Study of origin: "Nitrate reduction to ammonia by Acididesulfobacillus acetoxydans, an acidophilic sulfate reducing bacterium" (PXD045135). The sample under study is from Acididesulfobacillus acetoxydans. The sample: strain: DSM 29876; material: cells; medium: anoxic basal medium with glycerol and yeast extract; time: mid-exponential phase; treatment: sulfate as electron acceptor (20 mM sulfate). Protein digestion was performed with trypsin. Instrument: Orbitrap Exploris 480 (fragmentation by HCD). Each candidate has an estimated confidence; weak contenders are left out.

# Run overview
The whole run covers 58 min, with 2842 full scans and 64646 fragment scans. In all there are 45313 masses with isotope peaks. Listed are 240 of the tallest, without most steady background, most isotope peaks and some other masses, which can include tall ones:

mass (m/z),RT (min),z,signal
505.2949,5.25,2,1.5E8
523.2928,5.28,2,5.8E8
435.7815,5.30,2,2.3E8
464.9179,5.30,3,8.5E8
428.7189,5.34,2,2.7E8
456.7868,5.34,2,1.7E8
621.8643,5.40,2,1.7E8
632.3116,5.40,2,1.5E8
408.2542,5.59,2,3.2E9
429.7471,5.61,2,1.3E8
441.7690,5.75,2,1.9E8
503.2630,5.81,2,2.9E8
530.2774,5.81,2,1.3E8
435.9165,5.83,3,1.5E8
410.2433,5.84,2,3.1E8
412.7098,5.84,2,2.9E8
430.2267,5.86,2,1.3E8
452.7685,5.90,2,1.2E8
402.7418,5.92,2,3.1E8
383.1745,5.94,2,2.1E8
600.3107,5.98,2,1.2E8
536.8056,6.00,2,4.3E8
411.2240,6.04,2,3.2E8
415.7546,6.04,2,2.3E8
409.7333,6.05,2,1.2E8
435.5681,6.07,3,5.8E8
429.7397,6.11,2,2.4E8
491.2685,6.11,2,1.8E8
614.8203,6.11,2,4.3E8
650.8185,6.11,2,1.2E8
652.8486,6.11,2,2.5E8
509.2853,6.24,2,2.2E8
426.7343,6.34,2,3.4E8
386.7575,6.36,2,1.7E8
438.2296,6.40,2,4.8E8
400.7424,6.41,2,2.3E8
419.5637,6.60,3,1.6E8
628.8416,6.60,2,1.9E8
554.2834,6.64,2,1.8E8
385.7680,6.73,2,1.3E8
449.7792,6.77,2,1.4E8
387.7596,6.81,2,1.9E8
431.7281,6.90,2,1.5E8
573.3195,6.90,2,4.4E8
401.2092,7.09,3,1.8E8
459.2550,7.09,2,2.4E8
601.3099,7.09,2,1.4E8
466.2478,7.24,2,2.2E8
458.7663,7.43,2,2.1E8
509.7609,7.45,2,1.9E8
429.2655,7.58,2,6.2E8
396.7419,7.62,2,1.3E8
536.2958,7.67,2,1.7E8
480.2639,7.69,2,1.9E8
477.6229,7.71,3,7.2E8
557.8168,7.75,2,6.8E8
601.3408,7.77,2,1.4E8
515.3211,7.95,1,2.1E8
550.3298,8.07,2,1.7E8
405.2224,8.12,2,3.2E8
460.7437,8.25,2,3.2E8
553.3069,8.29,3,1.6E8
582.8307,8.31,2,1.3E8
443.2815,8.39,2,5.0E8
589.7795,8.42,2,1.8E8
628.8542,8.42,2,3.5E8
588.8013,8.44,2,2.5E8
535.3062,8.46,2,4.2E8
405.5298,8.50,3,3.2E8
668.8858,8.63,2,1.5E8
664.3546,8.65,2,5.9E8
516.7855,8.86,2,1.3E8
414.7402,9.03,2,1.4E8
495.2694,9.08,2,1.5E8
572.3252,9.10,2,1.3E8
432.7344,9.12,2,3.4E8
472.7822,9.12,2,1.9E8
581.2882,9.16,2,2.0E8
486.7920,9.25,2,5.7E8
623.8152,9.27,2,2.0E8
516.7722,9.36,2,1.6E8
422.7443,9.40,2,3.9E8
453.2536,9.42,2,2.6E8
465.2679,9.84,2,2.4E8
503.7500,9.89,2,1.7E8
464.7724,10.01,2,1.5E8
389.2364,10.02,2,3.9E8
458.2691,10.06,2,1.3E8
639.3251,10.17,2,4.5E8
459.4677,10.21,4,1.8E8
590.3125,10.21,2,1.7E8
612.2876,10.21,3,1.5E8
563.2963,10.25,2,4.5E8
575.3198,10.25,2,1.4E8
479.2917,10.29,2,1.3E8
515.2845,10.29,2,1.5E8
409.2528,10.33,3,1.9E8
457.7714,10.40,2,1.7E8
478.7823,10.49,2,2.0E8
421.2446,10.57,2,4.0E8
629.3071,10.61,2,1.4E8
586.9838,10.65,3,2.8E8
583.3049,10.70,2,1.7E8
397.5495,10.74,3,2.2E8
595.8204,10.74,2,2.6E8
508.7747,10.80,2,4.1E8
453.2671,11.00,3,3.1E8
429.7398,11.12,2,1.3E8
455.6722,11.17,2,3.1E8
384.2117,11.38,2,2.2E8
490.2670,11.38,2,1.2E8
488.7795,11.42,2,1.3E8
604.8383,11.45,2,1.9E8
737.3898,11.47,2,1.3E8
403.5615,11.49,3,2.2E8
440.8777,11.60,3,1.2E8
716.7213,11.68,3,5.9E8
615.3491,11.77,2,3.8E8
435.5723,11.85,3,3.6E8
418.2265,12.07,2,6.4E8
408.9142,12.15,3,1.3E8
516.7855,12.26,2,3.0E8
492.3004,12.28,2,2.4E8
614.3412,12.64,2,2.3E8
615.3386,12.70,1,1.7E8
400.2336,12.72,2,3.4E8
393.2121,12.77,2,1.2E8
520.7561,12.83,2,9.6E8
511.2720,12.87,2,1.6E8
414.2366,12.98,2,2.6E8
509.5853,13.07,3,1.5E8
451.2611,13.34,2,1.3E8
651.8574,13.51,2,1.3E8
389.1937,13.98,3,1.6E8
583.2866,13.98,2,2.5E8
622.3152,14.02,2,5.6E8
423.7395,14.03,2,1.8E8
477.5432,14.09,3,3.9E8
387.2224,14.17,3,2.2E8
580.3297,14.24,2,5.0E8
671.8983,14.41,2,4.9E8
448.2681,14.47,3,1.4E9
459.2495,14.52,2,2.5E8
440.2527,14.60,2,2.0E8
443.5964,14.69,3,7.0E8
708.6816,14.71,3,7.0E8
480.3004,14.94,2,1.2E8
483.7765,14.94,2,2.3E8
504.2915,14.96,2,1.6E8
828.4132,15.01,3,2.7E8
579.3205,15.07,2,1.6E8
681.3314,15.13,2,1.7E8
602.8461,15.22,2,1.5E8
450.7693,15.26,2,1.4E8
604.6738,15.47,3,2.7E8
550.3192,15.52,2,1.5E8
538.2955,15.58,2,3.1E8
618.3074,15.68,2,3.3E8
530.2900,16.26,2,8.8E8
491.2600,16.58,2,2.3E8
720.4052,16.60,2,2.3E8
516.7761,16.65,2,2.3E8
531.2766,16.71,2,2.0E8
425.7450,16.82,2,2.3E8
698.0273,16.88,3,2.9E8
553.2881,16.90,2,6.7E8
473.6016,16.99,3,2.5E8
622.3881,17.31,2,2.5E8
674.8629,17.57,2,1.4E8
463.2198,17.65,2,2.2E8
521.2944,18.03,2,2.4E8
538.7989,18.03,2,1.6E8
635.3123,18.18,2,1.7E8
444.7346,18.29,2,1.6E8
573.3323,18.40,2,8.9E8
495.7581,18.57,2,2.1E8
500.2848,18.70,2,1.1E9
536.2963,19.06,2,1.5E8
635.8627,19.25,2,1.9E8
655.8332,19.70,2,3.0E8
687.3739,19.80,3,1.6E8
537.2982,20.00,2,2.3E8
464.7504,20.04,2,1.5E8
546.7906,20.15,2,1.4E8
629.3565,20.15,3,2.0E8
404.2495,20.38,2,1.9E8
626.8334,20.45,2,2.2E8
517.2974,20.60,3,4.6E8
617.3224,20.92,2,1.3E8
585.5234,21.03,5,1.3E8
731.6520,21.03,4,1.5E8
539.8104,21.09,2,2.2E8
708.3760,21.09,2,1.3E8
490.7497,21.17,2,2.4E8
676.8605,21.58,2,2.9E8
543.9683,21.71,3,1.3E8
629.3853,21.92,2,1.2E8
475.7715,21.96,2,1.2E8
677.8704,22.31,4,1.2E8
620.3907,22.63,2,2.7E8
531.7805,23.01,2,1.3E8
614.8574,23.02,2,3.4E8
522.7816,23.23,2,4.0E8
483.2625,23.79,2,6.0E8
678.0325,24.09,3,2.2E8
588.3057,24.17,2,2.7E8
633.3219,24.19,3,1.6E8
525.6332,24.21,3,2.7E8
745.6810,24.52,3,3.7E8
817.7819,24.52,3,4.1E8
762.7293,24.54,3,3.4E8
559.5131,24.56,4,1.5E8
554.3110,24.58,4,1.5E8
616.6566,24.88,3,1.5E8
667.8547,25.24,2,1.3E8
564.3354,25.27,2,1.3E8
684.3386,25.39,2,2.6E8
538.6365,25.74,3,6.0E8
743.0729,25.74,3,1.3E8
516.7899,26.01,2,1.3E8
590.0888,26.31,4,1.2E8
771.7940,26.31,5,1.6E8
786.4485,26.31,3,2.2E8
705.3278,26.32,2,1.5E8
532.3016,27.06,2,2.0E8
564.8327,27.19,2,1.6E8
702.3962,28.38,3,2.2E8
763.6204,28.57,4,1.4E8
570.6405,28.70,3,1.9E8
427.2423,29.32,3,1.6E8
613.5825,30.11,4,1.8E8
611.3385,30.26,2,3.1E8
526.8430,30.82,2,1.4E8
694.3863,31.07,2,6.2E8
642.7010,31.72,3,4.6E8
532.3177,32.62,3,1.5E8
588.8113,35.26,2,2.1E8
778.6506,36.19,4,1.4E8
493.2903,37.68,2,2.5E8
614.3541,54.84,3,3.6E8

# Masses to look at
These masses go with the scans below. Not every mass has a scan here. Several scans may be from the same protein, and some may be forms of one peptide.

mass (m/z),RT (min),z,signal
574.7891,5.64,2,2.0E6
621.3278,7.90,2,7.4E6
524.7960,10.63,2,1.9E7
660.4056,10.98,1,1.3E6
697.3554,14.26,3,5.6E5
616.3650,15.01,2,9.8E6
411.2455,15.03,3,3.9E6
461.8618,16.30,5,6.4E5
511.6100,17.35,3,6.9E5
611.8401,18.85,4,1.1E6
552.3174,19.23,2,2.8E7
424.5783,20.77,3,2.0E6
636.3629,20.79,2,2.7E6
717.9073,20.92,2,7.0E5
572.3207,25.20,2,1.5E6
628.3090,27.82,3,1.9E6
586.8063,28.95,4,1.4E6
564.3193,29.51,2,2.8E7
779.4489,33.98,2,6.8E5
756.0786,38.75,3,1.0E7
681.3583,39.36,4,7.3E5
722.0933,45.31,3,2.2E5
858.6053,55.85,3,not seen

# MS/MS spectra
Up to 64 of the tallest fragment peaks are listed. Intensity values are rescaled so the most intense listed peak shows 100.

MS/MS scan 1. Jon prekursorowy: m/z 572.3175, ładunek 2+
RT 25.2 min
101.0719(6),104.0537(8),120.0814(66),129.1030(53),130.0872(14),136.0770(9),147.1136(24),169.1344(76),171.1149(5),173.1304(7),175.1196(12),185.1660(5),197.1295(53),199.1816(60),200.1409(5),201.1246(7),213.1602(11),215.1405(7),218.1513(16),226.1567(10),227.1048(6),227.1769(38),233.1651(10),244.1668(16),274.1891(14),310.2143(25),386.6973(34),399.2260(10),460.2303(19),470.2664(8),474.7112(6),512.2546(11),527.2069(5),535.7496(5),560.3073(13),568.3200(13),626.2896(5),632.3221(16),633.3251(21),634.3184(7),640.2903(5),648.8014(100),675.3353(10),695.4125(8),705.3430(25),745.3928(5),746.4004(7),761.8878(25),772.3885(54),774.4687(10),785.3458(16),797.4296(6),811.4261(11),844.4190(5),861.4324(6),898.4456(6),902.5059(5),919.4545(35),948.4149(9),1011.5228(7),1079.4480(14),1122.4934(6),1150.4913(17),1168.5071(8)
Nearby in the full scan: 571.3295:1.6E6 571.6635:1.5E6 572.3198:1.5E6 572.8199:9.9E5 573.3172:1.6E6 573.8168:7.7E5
What it could be:
1. LGLDIPM(+15.99)NVR, 0.90
From: DNA-directed RNA polymerase subunit beta (rpoB, A0A8S0VVU2)
What each peak is: {"175.1196": "y1+", "274.1891": "y2+", "632.3221": "y5+", "171.1149": "b2+", "399.2260": "b4+", "568.3200": "y5-CH4SO+", "104.0537": "imm M"}

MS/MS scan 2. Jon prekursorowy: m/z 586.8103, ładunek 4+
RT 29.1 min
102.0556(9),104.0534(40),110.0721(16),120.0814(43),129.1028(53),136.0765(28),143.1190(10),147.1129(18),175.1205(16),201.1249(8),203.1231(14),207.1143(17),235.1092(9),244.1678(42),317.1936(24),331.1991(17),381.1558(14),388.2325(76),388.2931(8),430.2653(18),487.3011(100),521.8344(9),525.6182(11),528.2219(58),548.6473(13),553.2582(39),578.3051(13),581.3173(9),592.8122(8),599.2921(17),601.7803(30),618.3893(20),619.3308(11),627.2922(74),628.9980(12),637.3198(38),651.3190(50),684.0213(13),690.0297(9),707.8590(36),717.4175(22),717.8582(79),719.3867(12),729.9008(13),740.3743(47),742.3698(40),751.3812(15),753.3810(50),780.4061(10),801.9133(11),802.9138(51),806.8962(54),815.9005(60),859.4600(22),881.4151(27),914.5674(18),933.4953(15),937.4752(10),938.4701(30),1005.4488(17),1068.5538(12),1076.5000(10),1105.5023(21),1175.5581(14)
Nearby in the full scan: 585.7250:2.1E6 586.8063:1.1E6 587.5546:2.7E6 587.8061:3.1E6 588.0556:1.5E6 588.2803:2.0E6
What it could be:
1. HGADFVLVAPNRIDYMDVSPK, 0.90
From: DNA-directed RNA polymerase subunit beta (rpoB, A0A8S0VVU2)
What each peak is: {"147.1129": "y1+", "244.1678": "y2+", "331.1991": "y3+", "430.2653": "y4+", "717.8582": "y12++", "753.3810": "y13++", "802.9138": "y14++", "859.4600": "y15++", "381.1558": "b4+", "528.2219": "b5+", "627.2922": "b6+", "740.3743": "b7+", "129.1028": "y1-H2O+", "104.0534": "imm M", "110.0721": "imm H", "120.0814": "imm F", "136.0765": "imm Y"}
Likely also present: MVNIAMHGHNPVLSEMVVAAAR, charge 4, m/z 587.55; its peaks: y1+ 175.1205, y3+ 317.1936, y4+ 388.2325, y5+ 487.3011, b10+ 1105.5023

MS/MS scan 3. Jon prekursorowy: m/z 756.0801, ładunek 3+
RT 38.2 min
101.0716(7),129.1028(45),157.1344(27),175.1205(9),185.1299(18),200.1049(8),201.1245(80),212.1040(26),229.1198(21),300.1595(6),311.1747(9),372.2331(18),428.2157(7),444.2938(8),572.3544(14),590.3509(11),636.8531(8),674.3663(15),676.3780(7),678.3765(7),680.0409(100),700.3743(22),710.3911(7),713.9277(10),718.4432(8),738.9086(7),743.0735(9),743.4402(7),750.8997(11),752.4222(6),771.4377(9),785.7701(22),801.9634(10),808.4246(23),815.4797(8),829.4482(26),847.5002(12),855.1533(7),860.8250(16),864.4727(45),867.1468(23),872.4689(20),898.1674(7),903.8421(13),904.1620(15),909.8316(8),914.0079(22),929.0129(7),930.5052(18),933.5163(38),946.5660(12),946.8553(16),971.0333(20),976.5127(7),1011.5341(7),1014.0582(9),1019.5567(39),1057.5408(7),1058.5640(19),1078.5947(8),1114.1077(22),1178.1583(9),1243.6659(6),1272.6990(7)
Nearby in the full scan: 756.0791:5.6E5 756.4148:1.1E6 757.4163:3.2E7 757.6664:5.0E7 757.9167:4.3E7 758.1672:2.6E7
What it could be:
1. DIPNVGEDVLKDLDERGIIR, 0.90
From: DNA-directed RNA polymerase subunit beta (rpoB, A0A8S0VVU2)
What each peak is: {"175.1205": "y1+", "372.2331": "y6++", "713.9277": "y12++", "771.4377": "y13++", "864.4727": "y15++", "914.0079": "y16++", "971.0333": "y17++", "1019.5567": "y18++", "680.0409": "y18+++", "229.1198": "b2+", "201.1245": "a2+", "311.1747": "int PNV"}

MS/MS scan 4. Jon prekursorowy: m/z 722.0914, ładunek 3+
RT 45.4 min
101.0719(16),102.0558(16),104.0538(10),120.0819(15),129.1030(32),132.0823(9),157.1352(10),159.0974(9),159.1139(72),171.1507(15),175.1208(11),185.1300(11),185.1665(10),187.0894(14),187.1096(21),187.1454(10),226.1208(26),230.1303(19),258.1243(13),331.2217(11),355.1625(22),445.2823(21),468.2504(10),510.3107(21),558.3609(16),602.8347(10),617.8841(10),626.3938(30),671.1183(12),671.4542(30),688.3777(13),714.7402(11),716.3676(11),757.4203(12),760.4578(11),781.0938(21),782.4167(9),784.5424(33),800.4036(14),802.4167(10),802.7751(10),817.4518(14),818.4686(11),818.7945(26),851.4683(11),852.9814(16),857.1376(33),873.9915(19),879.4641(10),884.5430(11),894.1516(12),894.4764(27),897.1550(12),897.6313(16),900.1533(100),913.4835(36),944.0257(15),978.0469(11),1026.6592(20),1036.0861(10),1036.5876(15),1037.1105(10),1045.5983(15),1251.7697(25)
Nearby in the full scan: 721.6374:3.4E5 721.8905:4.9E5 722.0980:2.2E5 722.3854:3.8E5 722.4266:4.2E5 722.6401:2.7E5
What it could be:
1. PNDKIMTIPQELLILGAAVK, 0.90
From: Methylase involved in ubiquinone/menaquinone biosynthesis (DEACI_1738, A0A8S0XZV2)
What each peak is: {"159.1139": "y3++", "445.2823": "y5+", "558.3609": "y6+", "671.4542": "y7+", "784.5424": "y8+", "897.6313": "y9+", "1026.6592": "y10+", "1251.7697": "y12+", "626.3938": "y12++", "800.4036": "b7+", "913.4835": "b8+", "129.1030": "y1-H2O+", "617.8841": "y12-NH3++", "851.4683": "b15-H2O++", "355.1625": "int PQE", "468.2504": "int IPQE", "101.0719": "imm Q", "102.0558": "imm E", "104.0538": "imm M"}

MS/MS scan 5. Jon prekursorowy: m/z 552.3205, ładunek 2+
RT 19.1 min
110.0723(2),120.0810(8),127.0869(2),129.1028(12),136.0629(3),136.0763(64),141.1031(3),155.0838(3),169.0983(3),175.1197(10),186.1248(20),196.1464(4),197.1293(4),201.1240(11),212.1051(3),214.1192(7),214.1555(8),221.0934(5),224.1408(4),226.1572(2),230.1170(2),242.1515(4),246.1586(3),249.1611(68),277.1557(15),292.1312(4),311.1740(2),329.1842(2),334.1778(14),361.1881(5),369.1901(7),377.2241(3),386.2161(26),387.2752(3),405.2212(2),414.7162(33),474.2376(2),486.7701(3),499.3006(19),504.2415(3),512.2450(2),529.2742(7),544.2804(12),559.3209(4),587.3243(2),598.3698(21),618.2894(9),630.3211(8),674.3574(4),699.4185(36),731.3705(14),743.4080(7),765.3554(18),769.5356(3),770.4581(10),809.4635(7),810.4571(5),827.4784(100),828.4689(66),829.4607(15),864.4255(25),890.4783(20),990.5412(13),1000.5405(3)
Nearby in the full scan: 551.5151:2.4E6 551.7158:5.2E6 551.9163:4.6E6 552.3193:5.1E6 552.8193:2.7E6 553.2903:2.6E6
What it could be:
1. LYGATVIPNR, 0.99
From: DNA-directed RNA polymerase subunit beta (rpoB, A0A8S0VVU2)
What each peak is: {"175.1197": "y1+", "386.2161": "y3+", "499.3006": "y4+", "598.3698": "y5+", "699.4185": "y6+", "770.4581": "y7+", "827.4784": "y8+", "990.5412": "y9+", "277.1557": "b2+", "334.1778": "b3+", "369.1901": "y3-NH3+", "809.4635": "y8-H2O+", "810.4571": "y8-NH3+", "486.7701": "y9-H2O++", "587.3243": "b6-H2O+", "249.1611": "a2+", "201.1240": "int TV", "212.1051": "int PN", "221.0934": "int YG", "292.1312": "int YGA", "329.1842": "int GATV", "136.0763": "imm Y"}
Likely also present: QIVFNEEAR, charge 2, m/z 553.29; its peaks: b2+ 242.1515, y2+ 246.1586, y4+ 504.2415, y5+ 618.2894, b6+ 731.3705, y6+ 765.3554, y7+ 864.4255

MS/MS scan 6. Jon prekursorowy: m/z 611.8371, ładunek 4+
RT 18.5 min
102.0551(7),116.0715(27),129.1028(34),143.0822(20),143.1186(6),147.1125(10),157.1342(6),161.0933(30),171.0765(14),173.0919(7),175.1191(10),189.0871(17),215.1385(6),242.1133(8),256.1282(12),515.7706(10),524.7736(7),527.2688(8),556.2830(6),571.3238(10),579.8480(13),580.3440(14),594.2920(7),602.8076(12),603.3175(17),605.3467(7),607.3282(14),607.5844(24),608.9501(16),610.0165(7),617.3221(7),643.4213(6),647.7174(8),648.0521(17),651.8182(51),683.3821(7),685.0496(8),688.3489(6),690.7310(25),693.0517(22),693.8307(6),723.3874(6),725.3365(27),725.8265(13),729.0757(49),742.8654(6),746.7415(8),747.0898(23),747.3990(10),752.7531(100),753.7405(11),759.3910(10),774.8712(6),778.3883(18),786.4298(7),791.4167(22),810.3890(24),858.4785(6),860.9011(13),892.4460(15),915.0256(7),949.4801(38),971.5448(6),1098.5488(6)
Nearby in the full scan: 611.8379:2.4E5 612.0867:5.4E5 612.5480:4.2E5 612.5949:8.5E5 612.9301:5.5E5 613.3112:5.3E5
What it could be:
1. STADEIIIRGDDGTTQKNRLLK, 0.90
From: DNA-directed RNA polymerase subunit beta (rpoB, A0A8S0VVU2)
What each peak is: {"147.1125": "y1+", "643.4213": "y5+", "579.8480": "y10++", "723.3874": "y13++", "610.0165": "y16+++", "647.7174": "y17+++", "690.7310": "y18+++", "729.0757": "y19+++", "752.7531": "y20+++", "786.4298": "y21+++", "189.0871": "b2+", "129.1028": "y1-H2O+", "171.0765": "b2-H2O+", "242.1133": "b3-H2O+", "892.4460": "b17-H2O++", "949.4801": "b18-H2O++", "161.0933": "a2+", "607.3282": "prec-H2O++++", "607.5844": "prec-NH3++++", "102.0551": "imm E", "648.0521": "y17+++ isotope"}

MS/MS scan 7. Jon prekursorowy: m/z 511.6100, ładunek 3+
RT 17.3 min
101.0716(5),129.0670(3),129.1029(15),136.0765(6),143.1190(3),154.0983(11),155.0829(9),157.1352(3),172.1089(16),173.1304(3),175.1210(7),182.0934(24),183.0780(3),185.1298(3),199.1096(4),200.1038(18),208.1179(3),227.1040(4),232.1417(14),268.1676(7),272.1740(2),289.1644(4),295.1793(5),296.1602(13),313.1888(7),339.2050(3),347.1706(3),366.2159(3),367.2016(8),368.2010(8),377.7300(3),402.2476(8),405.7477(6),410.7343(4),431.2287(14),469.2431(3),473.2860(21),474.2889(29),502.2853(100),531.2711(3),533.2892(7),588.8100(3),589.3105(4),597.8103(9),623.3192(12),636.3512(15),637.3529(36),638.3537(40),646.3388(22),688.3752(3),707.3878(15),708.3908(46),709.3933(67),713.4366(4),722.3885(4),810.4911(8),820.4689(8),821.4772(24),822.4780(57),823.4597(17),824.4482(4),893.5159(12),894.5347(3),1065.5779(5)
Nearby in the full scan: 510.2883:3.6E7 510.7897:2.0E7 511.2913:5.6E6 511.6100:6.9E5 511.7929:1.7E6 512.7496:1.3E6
What it could be:
1. AGLPEGGKTVLYDGR, 0.90
From: DNA-directed RNA polymerase subunit beta (rpoB, A0A8S0VVU2)
What each peak is: {"175.1210": "y1+", "232.1417": "y2+", "347.1706": "y3+", "623.3192": "y5+", "722.3885": "y6+", "1065.5779": "y10+", "533.2892": "y10++", "597.8103": "y11++", "646.3388": "y12++", "431.2287": "y12+++", "129.0670": "b2+", "339.2050": "b4+", "588.8100": "y11-H2O++", "101.0716": "a2+", "136.0765": "imm Y", "589.3105": "y11-H2O++ isotope"}
Likely also present: QAIAYALNR, charge 2, m/z 510.29; its peaks: b2+ 200.1038, y2+ 289.1644, b3+ 313.1888, y3+ 402.2476, y4+ 473.2860, y5+ 636.3512, y6+ 707.3878, y7+ 820.4689

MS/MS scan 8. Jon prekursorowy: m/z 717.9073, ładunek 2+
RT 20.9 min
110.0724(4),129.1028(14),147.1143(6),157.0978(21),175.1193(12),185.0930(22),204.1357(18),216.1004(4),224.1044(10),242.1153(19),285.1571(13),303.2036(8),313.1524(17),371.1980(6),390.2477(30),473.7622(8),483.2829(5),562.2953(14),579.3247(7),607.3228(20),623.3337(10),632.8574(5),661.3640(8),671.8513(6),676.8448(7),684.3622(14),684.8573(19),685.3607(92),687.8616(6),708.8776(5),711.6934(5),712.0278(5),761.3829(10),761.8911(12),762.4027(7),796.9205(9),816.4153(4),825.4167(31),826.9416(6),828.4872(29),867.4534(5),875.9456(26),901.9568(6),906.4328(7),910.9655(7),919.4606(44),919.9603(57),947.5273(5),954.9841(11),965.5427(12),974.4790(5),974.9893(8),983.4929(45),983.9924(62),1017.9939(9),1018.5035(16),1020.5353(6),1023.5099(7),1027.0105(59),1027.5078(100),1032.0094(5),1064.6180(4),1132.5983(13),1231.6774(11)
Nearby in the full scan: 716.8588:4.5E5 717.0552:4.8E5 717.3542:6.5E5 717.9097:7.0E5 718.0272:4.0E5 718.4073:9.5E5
What it could be:
1. IGAEVHPSDILVGK, 0.90
From: DNA-directed RNA polymerase subunit beta (rpoB, A0A8S0VVU2)
What each peak is: {"147.1143": "y1+", "204.1357": "y2+", "303.2036": "y3+", "828.4872": "y8+", "965.5427": "y9+", "483.2829": "y9++", "1064.6180": "y10+", "632.8574": "y12++", "661.3640": "y13++", "371.1980": "b4+", "607.3228": "b6+", "906.4328": "b9+", "1132.5983": "b11+", "1231.6774": "b12+", "129.1028": "y1-H2O+", "947.5273": "y9-H2O+", "579.3247": "a6+", "110.0724": "imm H"}

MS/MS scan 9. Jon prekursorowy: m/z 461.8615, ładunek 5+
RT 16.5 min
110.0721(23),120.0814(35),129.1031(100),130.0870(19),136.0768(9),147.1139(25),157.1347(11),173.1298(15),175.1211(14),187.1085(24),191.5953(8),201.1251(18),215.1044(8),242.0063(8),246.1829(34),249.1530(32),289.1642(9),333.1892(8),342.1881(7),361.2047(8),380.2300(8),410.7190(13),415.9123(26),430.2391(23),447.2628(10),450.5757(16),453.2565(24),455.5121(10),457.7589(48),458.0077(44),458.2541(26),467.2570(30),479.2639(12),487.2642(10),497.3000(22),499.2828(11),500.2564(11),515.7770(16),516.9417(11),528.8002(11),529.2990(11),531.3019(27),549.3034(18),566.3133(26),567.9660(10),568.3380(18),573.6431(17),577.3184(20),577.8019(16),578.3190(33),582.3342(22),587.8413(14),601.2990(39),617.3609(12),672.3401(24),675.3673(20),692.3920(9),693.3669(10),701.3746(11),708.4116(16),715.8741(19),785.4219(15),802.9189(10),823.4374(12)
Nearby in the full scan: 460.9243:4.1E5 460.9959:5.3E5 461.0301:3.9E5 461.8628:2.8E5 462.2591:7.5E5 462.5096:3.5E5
What it could be:
1. EVRDTSLRVPHGEAGKIVDVK, 0.90
From: DNA-directed RNA polymerase subunit beta (rpoB, A0A8S0VVU2)
What each peak is: {"147.1139": "y1+", "246.1829": "y2+", "500.2564": "b4+", "601.2990": "b5+", "479.2639": "b8++", "528.8002": "b9++", "577.3184": "b10++", "802.9189": "b15++", "578.3190": "b16+++", "129.1031": "y1-H2O+", "130.0870": "y1-NH3+", "201.1251": "a2+", "458.2541": "prec-H2O^5", "110.0721": "imm H", "529.2990": "b9++ isotope"}

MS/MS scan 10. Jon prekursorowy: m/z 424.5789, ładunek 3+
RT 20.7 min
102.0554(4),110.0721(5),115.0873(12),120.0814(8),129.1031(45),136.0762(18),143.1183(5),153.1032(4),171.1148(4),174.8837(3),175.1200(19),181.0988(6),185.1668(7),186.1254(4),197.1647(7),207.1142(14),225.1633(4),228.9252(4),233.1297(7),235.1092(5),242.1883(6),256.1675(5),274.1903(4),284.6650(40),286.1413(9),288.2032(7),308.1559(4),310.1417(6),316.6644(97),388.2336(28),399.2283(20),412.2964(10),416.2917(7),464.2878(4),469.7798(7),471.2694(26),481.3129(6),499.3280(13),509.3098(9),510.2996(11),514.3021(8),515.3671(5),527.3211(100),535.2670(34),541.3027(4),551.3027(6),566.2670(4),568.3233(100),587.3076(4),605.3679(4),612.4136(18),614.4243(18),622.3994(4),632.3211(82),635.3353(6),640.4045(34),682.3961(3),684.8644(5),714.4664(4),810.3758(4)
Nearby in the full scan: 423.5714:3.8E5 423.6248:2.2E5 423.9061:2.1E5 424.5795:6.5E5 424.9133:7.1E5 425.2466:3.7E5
Relative to scan 1, this peptide measures about 128.09 Da heavier. The peaks in common include scan 1's y1+, y2+ and y5+. Moved by the same mass: scan 1's b4+ to 527.3211 (b5+ here).
What it could be:
1. KLGLDIPM(+15.99)NVR, 0.99
From: DNA-directed RNA polymerase subunit beta (rpoB, A0A8S0VVU2)
What each peak is: {"175.1200": "y1+", "274.1903": "y2+", "388.2336": "y3+", "535.2670": "y4+", "632.3211": "y5+", "316.6644": "y5++", "242.1883": "b2+", "412.2964": "b4+", "527.3211": "b5+", "640.4045": "b6+", "471.2694": "y4-CH4SO+", "568.3233": "y5-CH4SO+", "284.6650": "y5-CH4SO++", "308.1559": "y5-NH3++", "225.1633": "b2-NH3+", "509.3098": "b5-H2O+", "510.2996": "b5-NH3+", "622.3994": "b6-H2O+", "499.3280": "a5+", "612.4136": "a6+", "143.1183": "int LG-CO", "171.1148": "int LG", "286.1413": "int GLD", "399.2283": "int LGLD"}

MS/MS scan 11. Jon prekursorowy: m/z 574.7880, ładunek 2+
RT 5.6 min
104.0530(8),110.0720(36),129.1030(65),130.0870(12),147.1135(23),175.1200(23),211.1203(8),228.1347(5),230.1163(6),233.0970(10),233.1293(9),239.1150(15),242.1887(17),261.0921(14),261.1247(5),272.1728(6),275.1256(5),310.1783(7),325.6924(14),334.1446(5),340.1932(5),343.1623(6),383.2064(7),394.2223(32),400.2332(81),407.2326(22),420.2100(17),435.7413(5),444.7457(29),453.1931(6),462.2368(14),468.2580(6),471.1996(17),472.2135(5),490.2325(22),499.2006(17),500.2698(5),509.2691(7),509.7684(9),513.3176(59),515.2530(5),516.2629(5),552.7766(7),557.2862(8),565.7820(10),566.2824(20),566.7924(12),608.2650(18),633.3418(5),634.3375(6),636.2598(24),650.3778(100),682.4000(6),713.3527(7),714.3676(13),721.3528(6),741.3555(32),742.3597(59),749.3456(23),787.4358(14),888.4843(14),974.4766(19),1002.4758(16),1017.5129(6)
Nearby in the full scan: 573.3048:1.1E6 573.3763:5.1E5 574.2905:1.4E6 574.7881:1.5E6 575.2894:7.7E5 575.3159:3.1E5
What it could be:
1. METHHLPQR, 0.99
From: Cytochrome b561, bacterial/Ni-hydrogenase (DEACI_0832, A0A8S0X3K9)
What each peak is: {"175.1200": "y1+", "400.2332": "y3+", "513.3176": "y4+", "650.3778": "y5+", "325.6924": "y5++", "787.4358": "y6+", "394.2223": "y6++", "888.4843": "y7+", "444.7457": "y7++", "509.2691": "y8++", "261.0921": "b2+", "499.2006": "b4+", "636.2598": "b5+", "749.3456": "b6+", "383.2064": "y3-NH3+", "435.7413": "y7-H2O++", "233.0970": "a2+", "334.1446": "a3+", "608.2650": "a5+", "721.3528": "a6+", "565.7820": "prec-H2O++", "211.1203": "int TH-CO", "239.1150": "int TH", "275.1256": "int HH", "104.0530": "imm M", "110.0720": "imm H"}

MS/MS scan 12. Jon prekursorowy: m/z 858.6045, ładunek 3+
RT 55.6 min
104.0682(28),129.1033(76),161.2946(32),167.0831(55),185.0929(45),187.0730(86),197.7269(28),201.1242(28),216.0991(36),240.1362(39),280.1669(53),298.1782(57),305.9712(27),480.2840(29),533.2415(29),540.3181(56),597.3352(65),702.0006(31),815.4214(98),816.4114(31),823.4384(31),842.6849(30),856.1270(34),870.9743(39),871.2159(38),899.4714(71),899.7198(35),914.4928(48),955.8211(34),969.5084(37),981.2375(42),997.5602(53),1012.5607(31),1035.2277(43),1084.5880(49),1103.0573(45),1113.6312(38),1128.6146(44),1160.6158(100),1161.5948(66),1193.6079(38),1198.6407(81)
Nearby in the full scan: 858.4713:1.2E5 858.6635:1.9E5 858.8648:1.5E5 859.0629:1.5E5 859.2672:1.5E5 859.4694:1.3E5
What it could be: unassigned

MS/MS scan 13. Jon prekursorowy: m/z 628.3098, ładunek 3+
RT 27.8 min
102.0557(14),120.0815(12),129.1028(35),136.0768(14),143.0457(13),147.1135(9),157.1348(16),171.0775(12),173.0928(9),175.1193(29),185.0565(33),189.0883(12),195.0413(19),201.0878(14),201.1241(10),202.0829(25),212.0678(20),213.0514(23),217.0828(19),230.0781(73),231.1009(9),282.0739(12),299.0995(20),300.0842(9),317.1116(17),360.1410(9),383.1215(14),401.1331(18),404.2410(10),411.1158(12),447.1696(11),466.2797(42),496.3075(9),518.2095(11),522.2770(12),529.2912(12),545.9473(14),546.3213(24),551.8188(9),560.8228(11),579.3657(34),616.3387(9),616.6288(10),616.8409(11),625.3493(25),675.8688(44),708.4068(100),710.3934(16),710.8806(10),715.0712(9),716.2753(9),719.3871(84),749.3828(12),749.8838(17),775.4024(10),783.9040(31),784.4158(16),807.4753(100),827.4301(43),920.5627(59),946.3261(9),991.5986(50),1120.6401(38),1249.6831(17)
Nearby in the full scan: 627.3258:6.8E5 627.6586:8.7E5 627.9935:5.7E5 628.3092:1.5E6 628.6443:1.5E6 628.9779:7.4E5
What it could be:
1. DNSESTEEALVEIYKR, 0.99
From: DNA-directed RNA polymerase subunit beta (rpoB, A0A8S0VVU2)
What each peak is: {"175.1193": "y1+", "466.2797": "y3+", "579.3657": "y4+", "708.4068": "y5+", "807.4753": "y6+", "404.2410": "y6++", "920.5627": "y7+", "991.5986": "y8+", "496.3075": "y8++", "1120.6401": "y9+", "560.8228": "y9++", "1249.6831": "y10+", "625.3493": "y10++", "675.8688": "y11++", "719.3871": "y12++", "783.9040": "y13++", "827.4301": "y14++", "230.0781": "b2+", "317.1116": "b3+", "551.8188": "y9-H2O++", "616.3387": "y10-H2O++", "710.8806": "y12-NH3++", "775.4024": "y13-NH3++", "212.0678": "b2-H2O+", "213.0514": "b2-NH3+", "299.0995": "b3-H2O+", "300.0842": "b3-NH3+", "946.3261": "b9-NH3+", "202.0829": "a2+", "171.0775": "int ST-H2O", "173.0928": "int EA-CO", "189.0883": "int ST", "201.0878": "int EA", "217.0828": "int SE", "360.1410": "int TEE", "102.0557": "imm E", "136.0768": "imm Y", "616.8409": "y10-H2O++ isotope"}

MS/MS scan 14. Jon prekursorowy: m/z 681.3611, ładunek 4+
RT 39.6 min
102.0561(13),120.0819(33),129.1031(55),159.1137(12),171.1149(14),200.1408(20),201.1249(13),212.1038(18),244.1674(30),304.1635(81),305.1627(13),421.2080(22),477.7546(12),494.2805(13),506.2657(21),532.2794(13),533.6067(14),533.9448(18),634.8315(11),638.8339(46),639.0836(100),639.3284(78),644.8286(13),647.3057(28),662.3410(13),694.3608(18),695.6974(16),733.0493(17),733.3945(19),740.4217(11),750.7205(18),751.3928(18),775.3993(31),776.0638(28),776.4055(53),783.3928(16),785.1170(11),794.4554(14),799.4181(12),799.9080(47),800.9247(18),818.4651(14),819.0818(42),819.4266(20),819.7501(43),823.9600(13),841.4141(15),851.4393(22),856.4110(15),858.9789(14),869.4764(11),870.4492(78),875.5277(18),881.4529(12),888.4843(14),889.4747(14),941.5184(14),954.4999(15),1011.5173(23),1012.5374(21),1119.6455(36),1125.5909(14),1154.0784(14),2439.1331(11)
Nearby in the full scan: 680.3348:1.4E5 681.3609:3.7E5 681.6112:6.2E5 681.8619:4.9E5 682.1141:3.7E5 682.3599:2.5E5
What it could be:
1. LGPEEITRDIPNVGEDVLKDLDER, 0.99
From: DNA-directed RNA polymerase subunit beta (rpoB, A0A8S0VVU2)
What each peak is: {"304.1635": "y2+", "532.2794": "y4+", "647.3057": "y5+", "775.3993": "y6+", "888.4843": "y7+", "494.2805": "y8++", "644.8286": "y11++", "694.3608": "y12++", "751.3928": "y13++", "799.9080": "y14++", "533.6067": "y14+++", "733.0493": "y19+++", "776.0638": "y20+++", "819.0818": "y21+++", "851.4393": "y22+++", "638.8339": "y22++++", "870.4492": "y23+++", "171.1149": "b2+", "639.3284": "b6+", "1011.5173": "b9+", "506.2657": "b9++", "102.0561": "imm E", "533.9448": "y14+++ isotope", "639.0836": "y22++++ isotope"}

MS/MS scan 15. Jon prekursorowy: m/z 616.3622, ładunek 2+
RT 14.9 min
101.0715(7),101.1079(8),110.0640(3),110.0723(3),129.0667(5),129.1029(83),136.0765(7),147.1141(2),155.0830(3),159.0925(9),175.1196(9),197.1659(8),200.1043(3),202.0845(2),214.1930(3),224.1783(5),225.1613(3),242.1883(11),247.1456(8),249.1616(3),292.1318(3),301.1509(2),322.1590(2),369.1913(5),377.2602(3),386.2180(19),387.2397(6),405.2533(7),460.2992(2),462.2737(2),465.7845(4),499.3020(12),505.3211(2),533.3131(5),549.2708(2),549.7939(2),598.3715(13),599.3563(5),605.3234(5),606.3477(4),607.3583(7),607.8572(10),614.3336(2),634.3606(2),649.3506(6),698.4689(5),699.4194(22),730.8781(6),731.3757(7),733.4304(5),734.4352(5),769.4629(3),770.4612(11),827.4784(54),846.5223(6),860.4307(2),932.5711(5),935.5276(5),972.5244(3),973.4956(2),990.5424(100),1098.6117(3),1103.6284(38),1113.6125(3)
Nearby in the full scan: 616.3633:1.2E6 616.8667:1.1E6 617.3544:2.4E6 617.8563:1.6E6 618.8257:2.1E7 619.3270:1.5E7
Relative to scan 5, this peptide measures about 128.08 Da heavier. Shared peaks include that scan's y1+, y3+, y4+, y5+, y6+, y7+, y8+ and y9+.
What it could be:
1. KLYGATVIPNR, 0.99
From: DNA-directed RNA polymerase subunit beta (rpoB, A0A8S0VVU2)
What each peak is: {"175.1196": "y1+", "386.2180": "y3+", "499.3020": "y4+", "598.3715": "y5+", "699.4194": "y6+", "770.4612": "y7+", "827.4784": "y8+", "990.5424": "y9+", "1103.6284": "y10+", "242.1883": "b2+", "405.2533": "b3+", "462.2737": "b4+", "533.3131": "b5+", "634.3606": "b6+", "733.4304": "b7+", "846.5223": "b8+", "369.1913": "y3-NH3+", "972.5244": "y9-H2O+", "224.1783": "b2-H2O+", "225.1613": "b2-NH3+", "387.2397": "b3-H2O+", "101.1079": "a1+", "214.1930": "a2+", "377.2602": "a3+", "607.3583": "prec-H2O++", "607.8572": "prec-NH3++", "101.0715": "int GA-CO", "129.0667": "int GA", "292.1318": "int YGA", "136.0765": "imm Y"}

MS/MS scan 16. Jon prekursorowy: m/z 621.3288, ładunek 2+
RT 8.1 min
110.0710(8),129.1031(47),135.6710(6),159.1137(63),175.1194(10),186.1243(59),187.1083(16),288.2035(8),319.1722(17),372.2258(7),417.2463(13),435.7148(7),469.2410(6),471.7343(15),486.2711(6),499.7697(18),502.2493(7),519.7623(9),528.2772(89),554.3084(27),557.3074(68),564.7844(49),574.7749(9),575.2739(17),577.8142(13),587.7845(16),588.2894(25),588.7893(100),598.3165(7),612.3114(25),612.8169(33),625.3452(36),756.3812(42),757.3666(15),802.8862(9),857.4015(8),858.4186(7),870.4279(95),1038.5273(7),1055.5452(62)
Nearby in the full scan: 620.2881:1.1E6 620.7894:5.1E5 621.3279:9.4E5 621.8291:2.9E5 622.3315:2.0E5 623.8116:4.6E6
What it could be:
1. SVGKNMAHERI, 0.99
From: Cytochrome b561, bacterial/Ni-hydrogenase (DEACI_0832, A0A8S0X3K9)
What each peak is: {"288.2035": "y2+", "417.2463": "y3+", "554.3084": "y4+", "625.3452": "y5+", "756.3812": "y6+", "870.4279": "y7+", "435.7148": "y7++", "499.7697": "y8++", "1055.5452": "y9+", "528.2772": "y9++", "577.8142": "y10++", "187.1083": "b2+", "372.2258": "b4+", "486.2711": "b5+", "1038.5273": "y9-NH3+", "519.7623": "y9-NH3++", "469.2410": "b5-NH3+", "159.1137": "a2+", "612.8169": "prec-NH3++", "186.1243": "int GK", "110.0710": "imm H"}

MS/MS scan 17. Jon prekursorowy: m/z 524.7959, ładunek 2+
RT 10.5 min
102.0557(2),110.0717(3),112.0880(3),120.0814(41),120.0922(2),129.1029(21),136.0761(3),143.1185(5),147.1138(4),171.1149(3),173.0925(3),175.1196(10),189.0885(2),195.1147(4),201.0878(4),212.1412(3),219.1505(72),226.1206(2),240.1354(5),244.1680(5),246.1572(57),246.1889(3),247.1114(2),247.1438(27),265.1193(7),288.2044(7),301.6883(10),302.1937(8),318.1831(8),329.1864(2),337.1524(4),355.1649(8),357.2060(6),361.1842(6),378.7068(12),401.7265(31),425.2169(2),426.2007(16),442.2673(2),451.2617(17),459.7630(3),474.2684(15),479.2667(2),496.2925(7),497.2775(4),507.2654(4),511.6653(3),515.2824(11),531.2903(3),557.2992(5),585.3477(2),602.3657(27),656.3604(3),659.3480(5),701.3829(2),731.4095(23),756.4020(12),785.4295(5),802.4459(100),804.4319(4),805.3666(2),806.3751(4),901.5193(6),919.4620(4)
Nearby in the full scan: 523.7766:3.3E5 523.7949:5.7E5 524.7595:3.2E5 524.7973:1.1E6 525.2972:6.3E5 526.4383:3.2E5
What it could be:
1. FVAEKIDAR, 0.99
From: DNA-directed RNA polymerase subunit beta (rpoB, A0A8S0VVU2)
What each peak is: {"175.1196": "y1+", "246.1572": "y2+", "361.1842": "y3+", "474.2684": "y4+", "602.3657": "y5+", "301.6883": "y5++", "731.4095": "y6+", "802.4459": "y7+", "401.7265": "y7++", "901.5193": "y8+", "451.2617": "y8++", "247.1438": "b2+", "318.1831": "b3+", "357.2060": "y6-H2O++", "785.4295": "b7-H2O+", "219.1505": "a2+", "143.1185": "int VA-CO", "171.1149": "int VA", "173.0925": "int AE-CO", "201.0878": "int AE", "329.1864": "int AEK", "442.2673": "int AEKI", "102.0557": "imm E", "112.0880": "imm R-NH3", "120.0814": "imm F"}

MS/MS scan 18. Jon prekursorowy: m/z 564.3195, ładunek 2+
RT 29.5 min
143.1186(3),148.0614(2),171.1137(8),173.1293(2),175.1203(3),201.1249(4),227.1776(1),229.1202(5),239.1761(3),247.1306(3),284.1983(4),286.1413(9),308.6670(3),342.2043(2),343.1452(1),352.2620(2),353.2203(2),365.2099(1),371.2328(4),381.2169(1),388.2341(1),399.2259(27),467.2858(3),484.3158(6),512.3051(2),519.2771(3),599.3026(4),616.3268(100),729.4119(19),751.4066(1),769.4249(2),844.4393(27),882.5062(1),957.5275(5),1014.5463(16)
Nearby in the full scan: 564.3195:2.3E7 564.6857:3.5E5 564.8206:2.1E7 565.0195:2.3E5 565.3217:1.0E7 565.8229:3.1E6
Compared with scan 1, this peptide measures about 16.00 Da lighter. The peaks in common include scan 1's b2+, b4+ and y1+. Moved by the same mass: that scan's y5+ to 616.3268.
What it could be:
1. LGLDIPMNVR, 0.99
From: DNA-directed RNA polymerase subunit beta (rpoB, A0A8S0VVU2)
What each peak is: {"175.1203": "y1+", "388.2341": "y3+", "519.2771": "y4+", "616.3268": "y5+", "308.6670": "y5++", "729.4119": "y6+", "365.2099": "y6++", "844.4393": "y7+", "957.5275": "y8+", "1014.5463": "y9+", "171.1137": "b2+", "284.1983": "b3+", "399.2259": "b4+", "599.3026": "y5-NH3+", "381.2169": "b4-H2O+", "143.1186": "a2+", "371.2328": "a4+", "201.1249": "int LD-CO", "229.1202": "int LD", "286.1413": "int GLD", "342.2043": "int LDI", "343.1452": "int PMN"}

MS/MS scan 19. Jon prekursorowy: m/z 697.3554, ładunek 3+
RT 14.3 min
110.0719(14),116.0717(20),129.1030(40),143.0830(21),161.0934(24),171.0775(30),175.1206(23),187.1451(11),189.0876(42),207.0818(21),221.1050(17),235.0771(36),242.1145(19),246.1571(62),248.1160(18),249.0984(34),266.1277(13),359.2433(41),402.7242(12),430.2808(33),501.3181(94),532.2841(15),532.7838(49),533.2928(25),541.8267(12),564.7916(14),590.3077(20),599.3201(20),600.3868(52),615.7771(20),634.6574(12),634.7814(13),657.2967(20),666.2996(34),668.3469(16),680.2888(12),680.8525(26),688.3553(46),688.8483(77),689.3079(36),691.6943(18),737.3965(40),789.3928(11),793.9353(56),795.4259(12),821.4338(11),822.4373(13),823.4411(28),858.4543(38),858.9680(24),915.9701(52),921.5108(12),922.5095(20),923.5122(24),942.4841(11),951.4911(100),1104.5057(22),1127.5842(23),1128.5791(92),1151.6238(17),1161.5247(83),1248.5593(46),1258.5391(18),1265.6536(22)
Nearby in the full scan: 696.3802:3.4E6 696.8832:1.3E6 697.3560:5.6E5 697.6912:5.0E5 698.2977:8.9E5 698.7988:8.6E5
What it could be:
1. STADEIIIRGDDGTTQKNR, 0.90
From: DNA-directed RNA polymerase subunit beta (rpoB, A0A8S0VVU2)
What each peak is: {"175.1206": "y1+", "402.7242": "y7++", "680.8525": "y12++", "737.3965": "y13++", "793.9353": "y14++", "858.4543": "y15++", "915.9701": "y16++", "951.4911": "y17++", "668.3469": "y18+++", "189.0876": "b2+", "942.4841": "y17-H2O++", "171.0775": "b2-H2O+", "242.1145": "b3-H2O+", "161.0934": "a2+"}

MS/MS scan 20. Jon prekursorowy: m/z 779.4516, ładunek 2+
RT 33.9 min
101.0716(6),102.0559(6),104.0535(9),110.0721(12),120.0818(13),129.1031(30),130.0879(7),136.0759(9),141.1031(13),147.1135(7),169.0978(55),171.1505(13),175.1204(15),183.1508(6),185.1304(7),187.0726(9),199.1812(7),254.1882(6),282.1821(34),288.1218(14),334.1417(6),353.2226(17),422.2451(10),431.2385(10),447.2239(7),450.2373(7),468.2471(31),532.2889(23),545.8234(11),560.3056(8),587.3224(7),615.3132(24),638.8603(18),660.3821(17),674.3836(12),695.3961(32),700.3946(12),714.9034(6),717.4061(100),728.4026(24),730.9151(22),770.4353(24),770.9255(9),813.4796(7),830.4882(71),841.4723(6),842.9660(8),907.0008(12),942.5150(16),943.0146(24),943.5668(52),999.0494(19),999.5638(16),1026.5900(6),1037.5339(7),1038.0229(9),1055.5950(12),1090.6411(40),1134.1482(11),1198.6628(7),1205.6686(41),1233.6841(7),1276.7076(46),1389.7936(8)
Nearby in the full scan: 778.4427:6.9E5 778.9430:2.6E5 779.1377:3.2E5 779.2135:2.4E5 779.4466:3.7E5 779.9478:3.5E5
What it could be:
1. PAIADFLLGKTAGGAR, 0.90
From: Methylase involved in ubiquinone/menaquinone biosynthesis (DEACI_1738, A0A8S0XZV2)
What each peak is: {"175.1204": "y1+", "431.2385": "y5+", "532.2889": "y6+", "660.3821": "y7+", "717.4061": "y8+", "830.4882": "y9+", "943.5668": "y10+", "1090.6411": "y11+", "545.8234": "y11++", "1205.6686": "y12+", "1276.7076": "y13+", "638.8603": "y13++", "1389.7936": "y14+", "695.3961": "y14++", "730.9151": "y15++", "169.0978": "b2+", "282.1821": "b3+", "353.2226": "b4+", "468.2471": "b5+", "615.3132": "b6+", "728.4026": "b7+", "841.4723": "b8+", "1026.5900": "b10+", "450.2373": "b5-H2O+", "141.1031": "a2+", "254.1882": "a3+", "587.3224": "a6+", "770.4353": "prec-H2O++", "770.9255": "prec-NH3++", "185.1304": "int AI", "187.0726": "int AD", "334.1417": "int ADF", "447.2239": "int IADF", "120.0818": "imm F"}

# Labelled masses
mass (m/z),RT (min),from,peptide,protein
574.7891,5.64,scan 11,METHHLPQR,"Cytochrome b561, bacterial/Ni-hydrogenase (A0A8S0X3K9)"
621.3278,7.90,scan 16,SVGKNMAHERI,"Cytochrome b561, bacterial/Ni-hydrogenase (A0A8S0X3K9)"
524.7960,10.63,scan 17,FVAEKIDAR,rpoB
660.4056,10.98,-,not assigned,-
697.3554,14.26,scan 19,STADEIIIRGDDGTTQKNR,rpoB
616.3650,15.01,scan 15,KLYGATVIPNR,rpoB
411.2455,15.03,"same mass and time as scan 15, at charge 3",KLYGATVIPNR,rpoB
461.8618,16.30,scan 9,EVRDTSLRVPHGEAGKIVDVK,rpoB
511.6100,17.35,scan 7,AGLPEGGKTVLYDGR,rpoB
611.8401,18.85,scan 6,STADEIIIRGDDGTTQKNRLLK,rpoB
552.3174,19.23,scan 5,LYGATVIPNR,rpoB
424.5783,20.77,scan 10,KLGLDIPM(+15.99)NVR,rpoB
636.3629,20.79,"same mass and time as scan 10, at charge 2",KLGLDIPM(+15.99)NVR,rpoB
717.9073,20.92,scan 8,IGAEVHPSDILVGK,rpoB
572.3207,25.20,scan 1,LGLDIPM(+15.99)NVR,rpoB
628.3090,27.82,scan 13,DNSESTEEALVEIYKR,rpoB
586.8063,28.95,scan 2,HGADFVLVAPNRIDYMDVSPK,rpoB
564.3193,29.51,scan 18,LGLDIPMNVR,rpoB
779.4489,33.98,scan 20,PAIADFLLGKTAGGAR,Methylase involved in ubiquinone/menaquinone biosynthesis (A0A8S0XZV2)
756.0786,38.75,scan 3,DIPNVGEDVLKDLDERGIIR,rpoB
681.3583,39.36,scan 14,LGPEEITRDIPNVGEDVLKDLDER,rpoB
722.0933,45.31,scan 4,PNDKIMTIPQELLILGAAVK,Methylase involved in ubiquinone/menaquinone biosynthesis (A0A8S0XZV2)
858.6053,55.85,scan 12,not assigned,-

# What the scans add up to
- Scans 1, 2, 3, 5, 6, 7, 8, 9, 10, 13, 14, 15, 17, 18 and 19: 14 peptides of DNA-directed RNA polymerase subunit beta (rpoB, A0A8S0VVU2). These scans cover residues 154-164, 222-237, 276-286, 499-528, 597-618, 708-749, 775-795 and 911-925 of its 1121 residues.
- Scans 4 and 20: 2 peptides of Methylase involved in ubiquinone/menaquinone biosynthesis (DEACI_1738, A0A8S0XZV2). These scans cover residues 2-21 and 139-154 of its 310 residues.
- Scans 11 and 16: 2 peptides of Cytochrome b561, bacterial/Ni-hydrogenase (DEACI_0832, A0A8S0X3K9). These scans cover residues 1-9 and 189-199 of its 199 residues.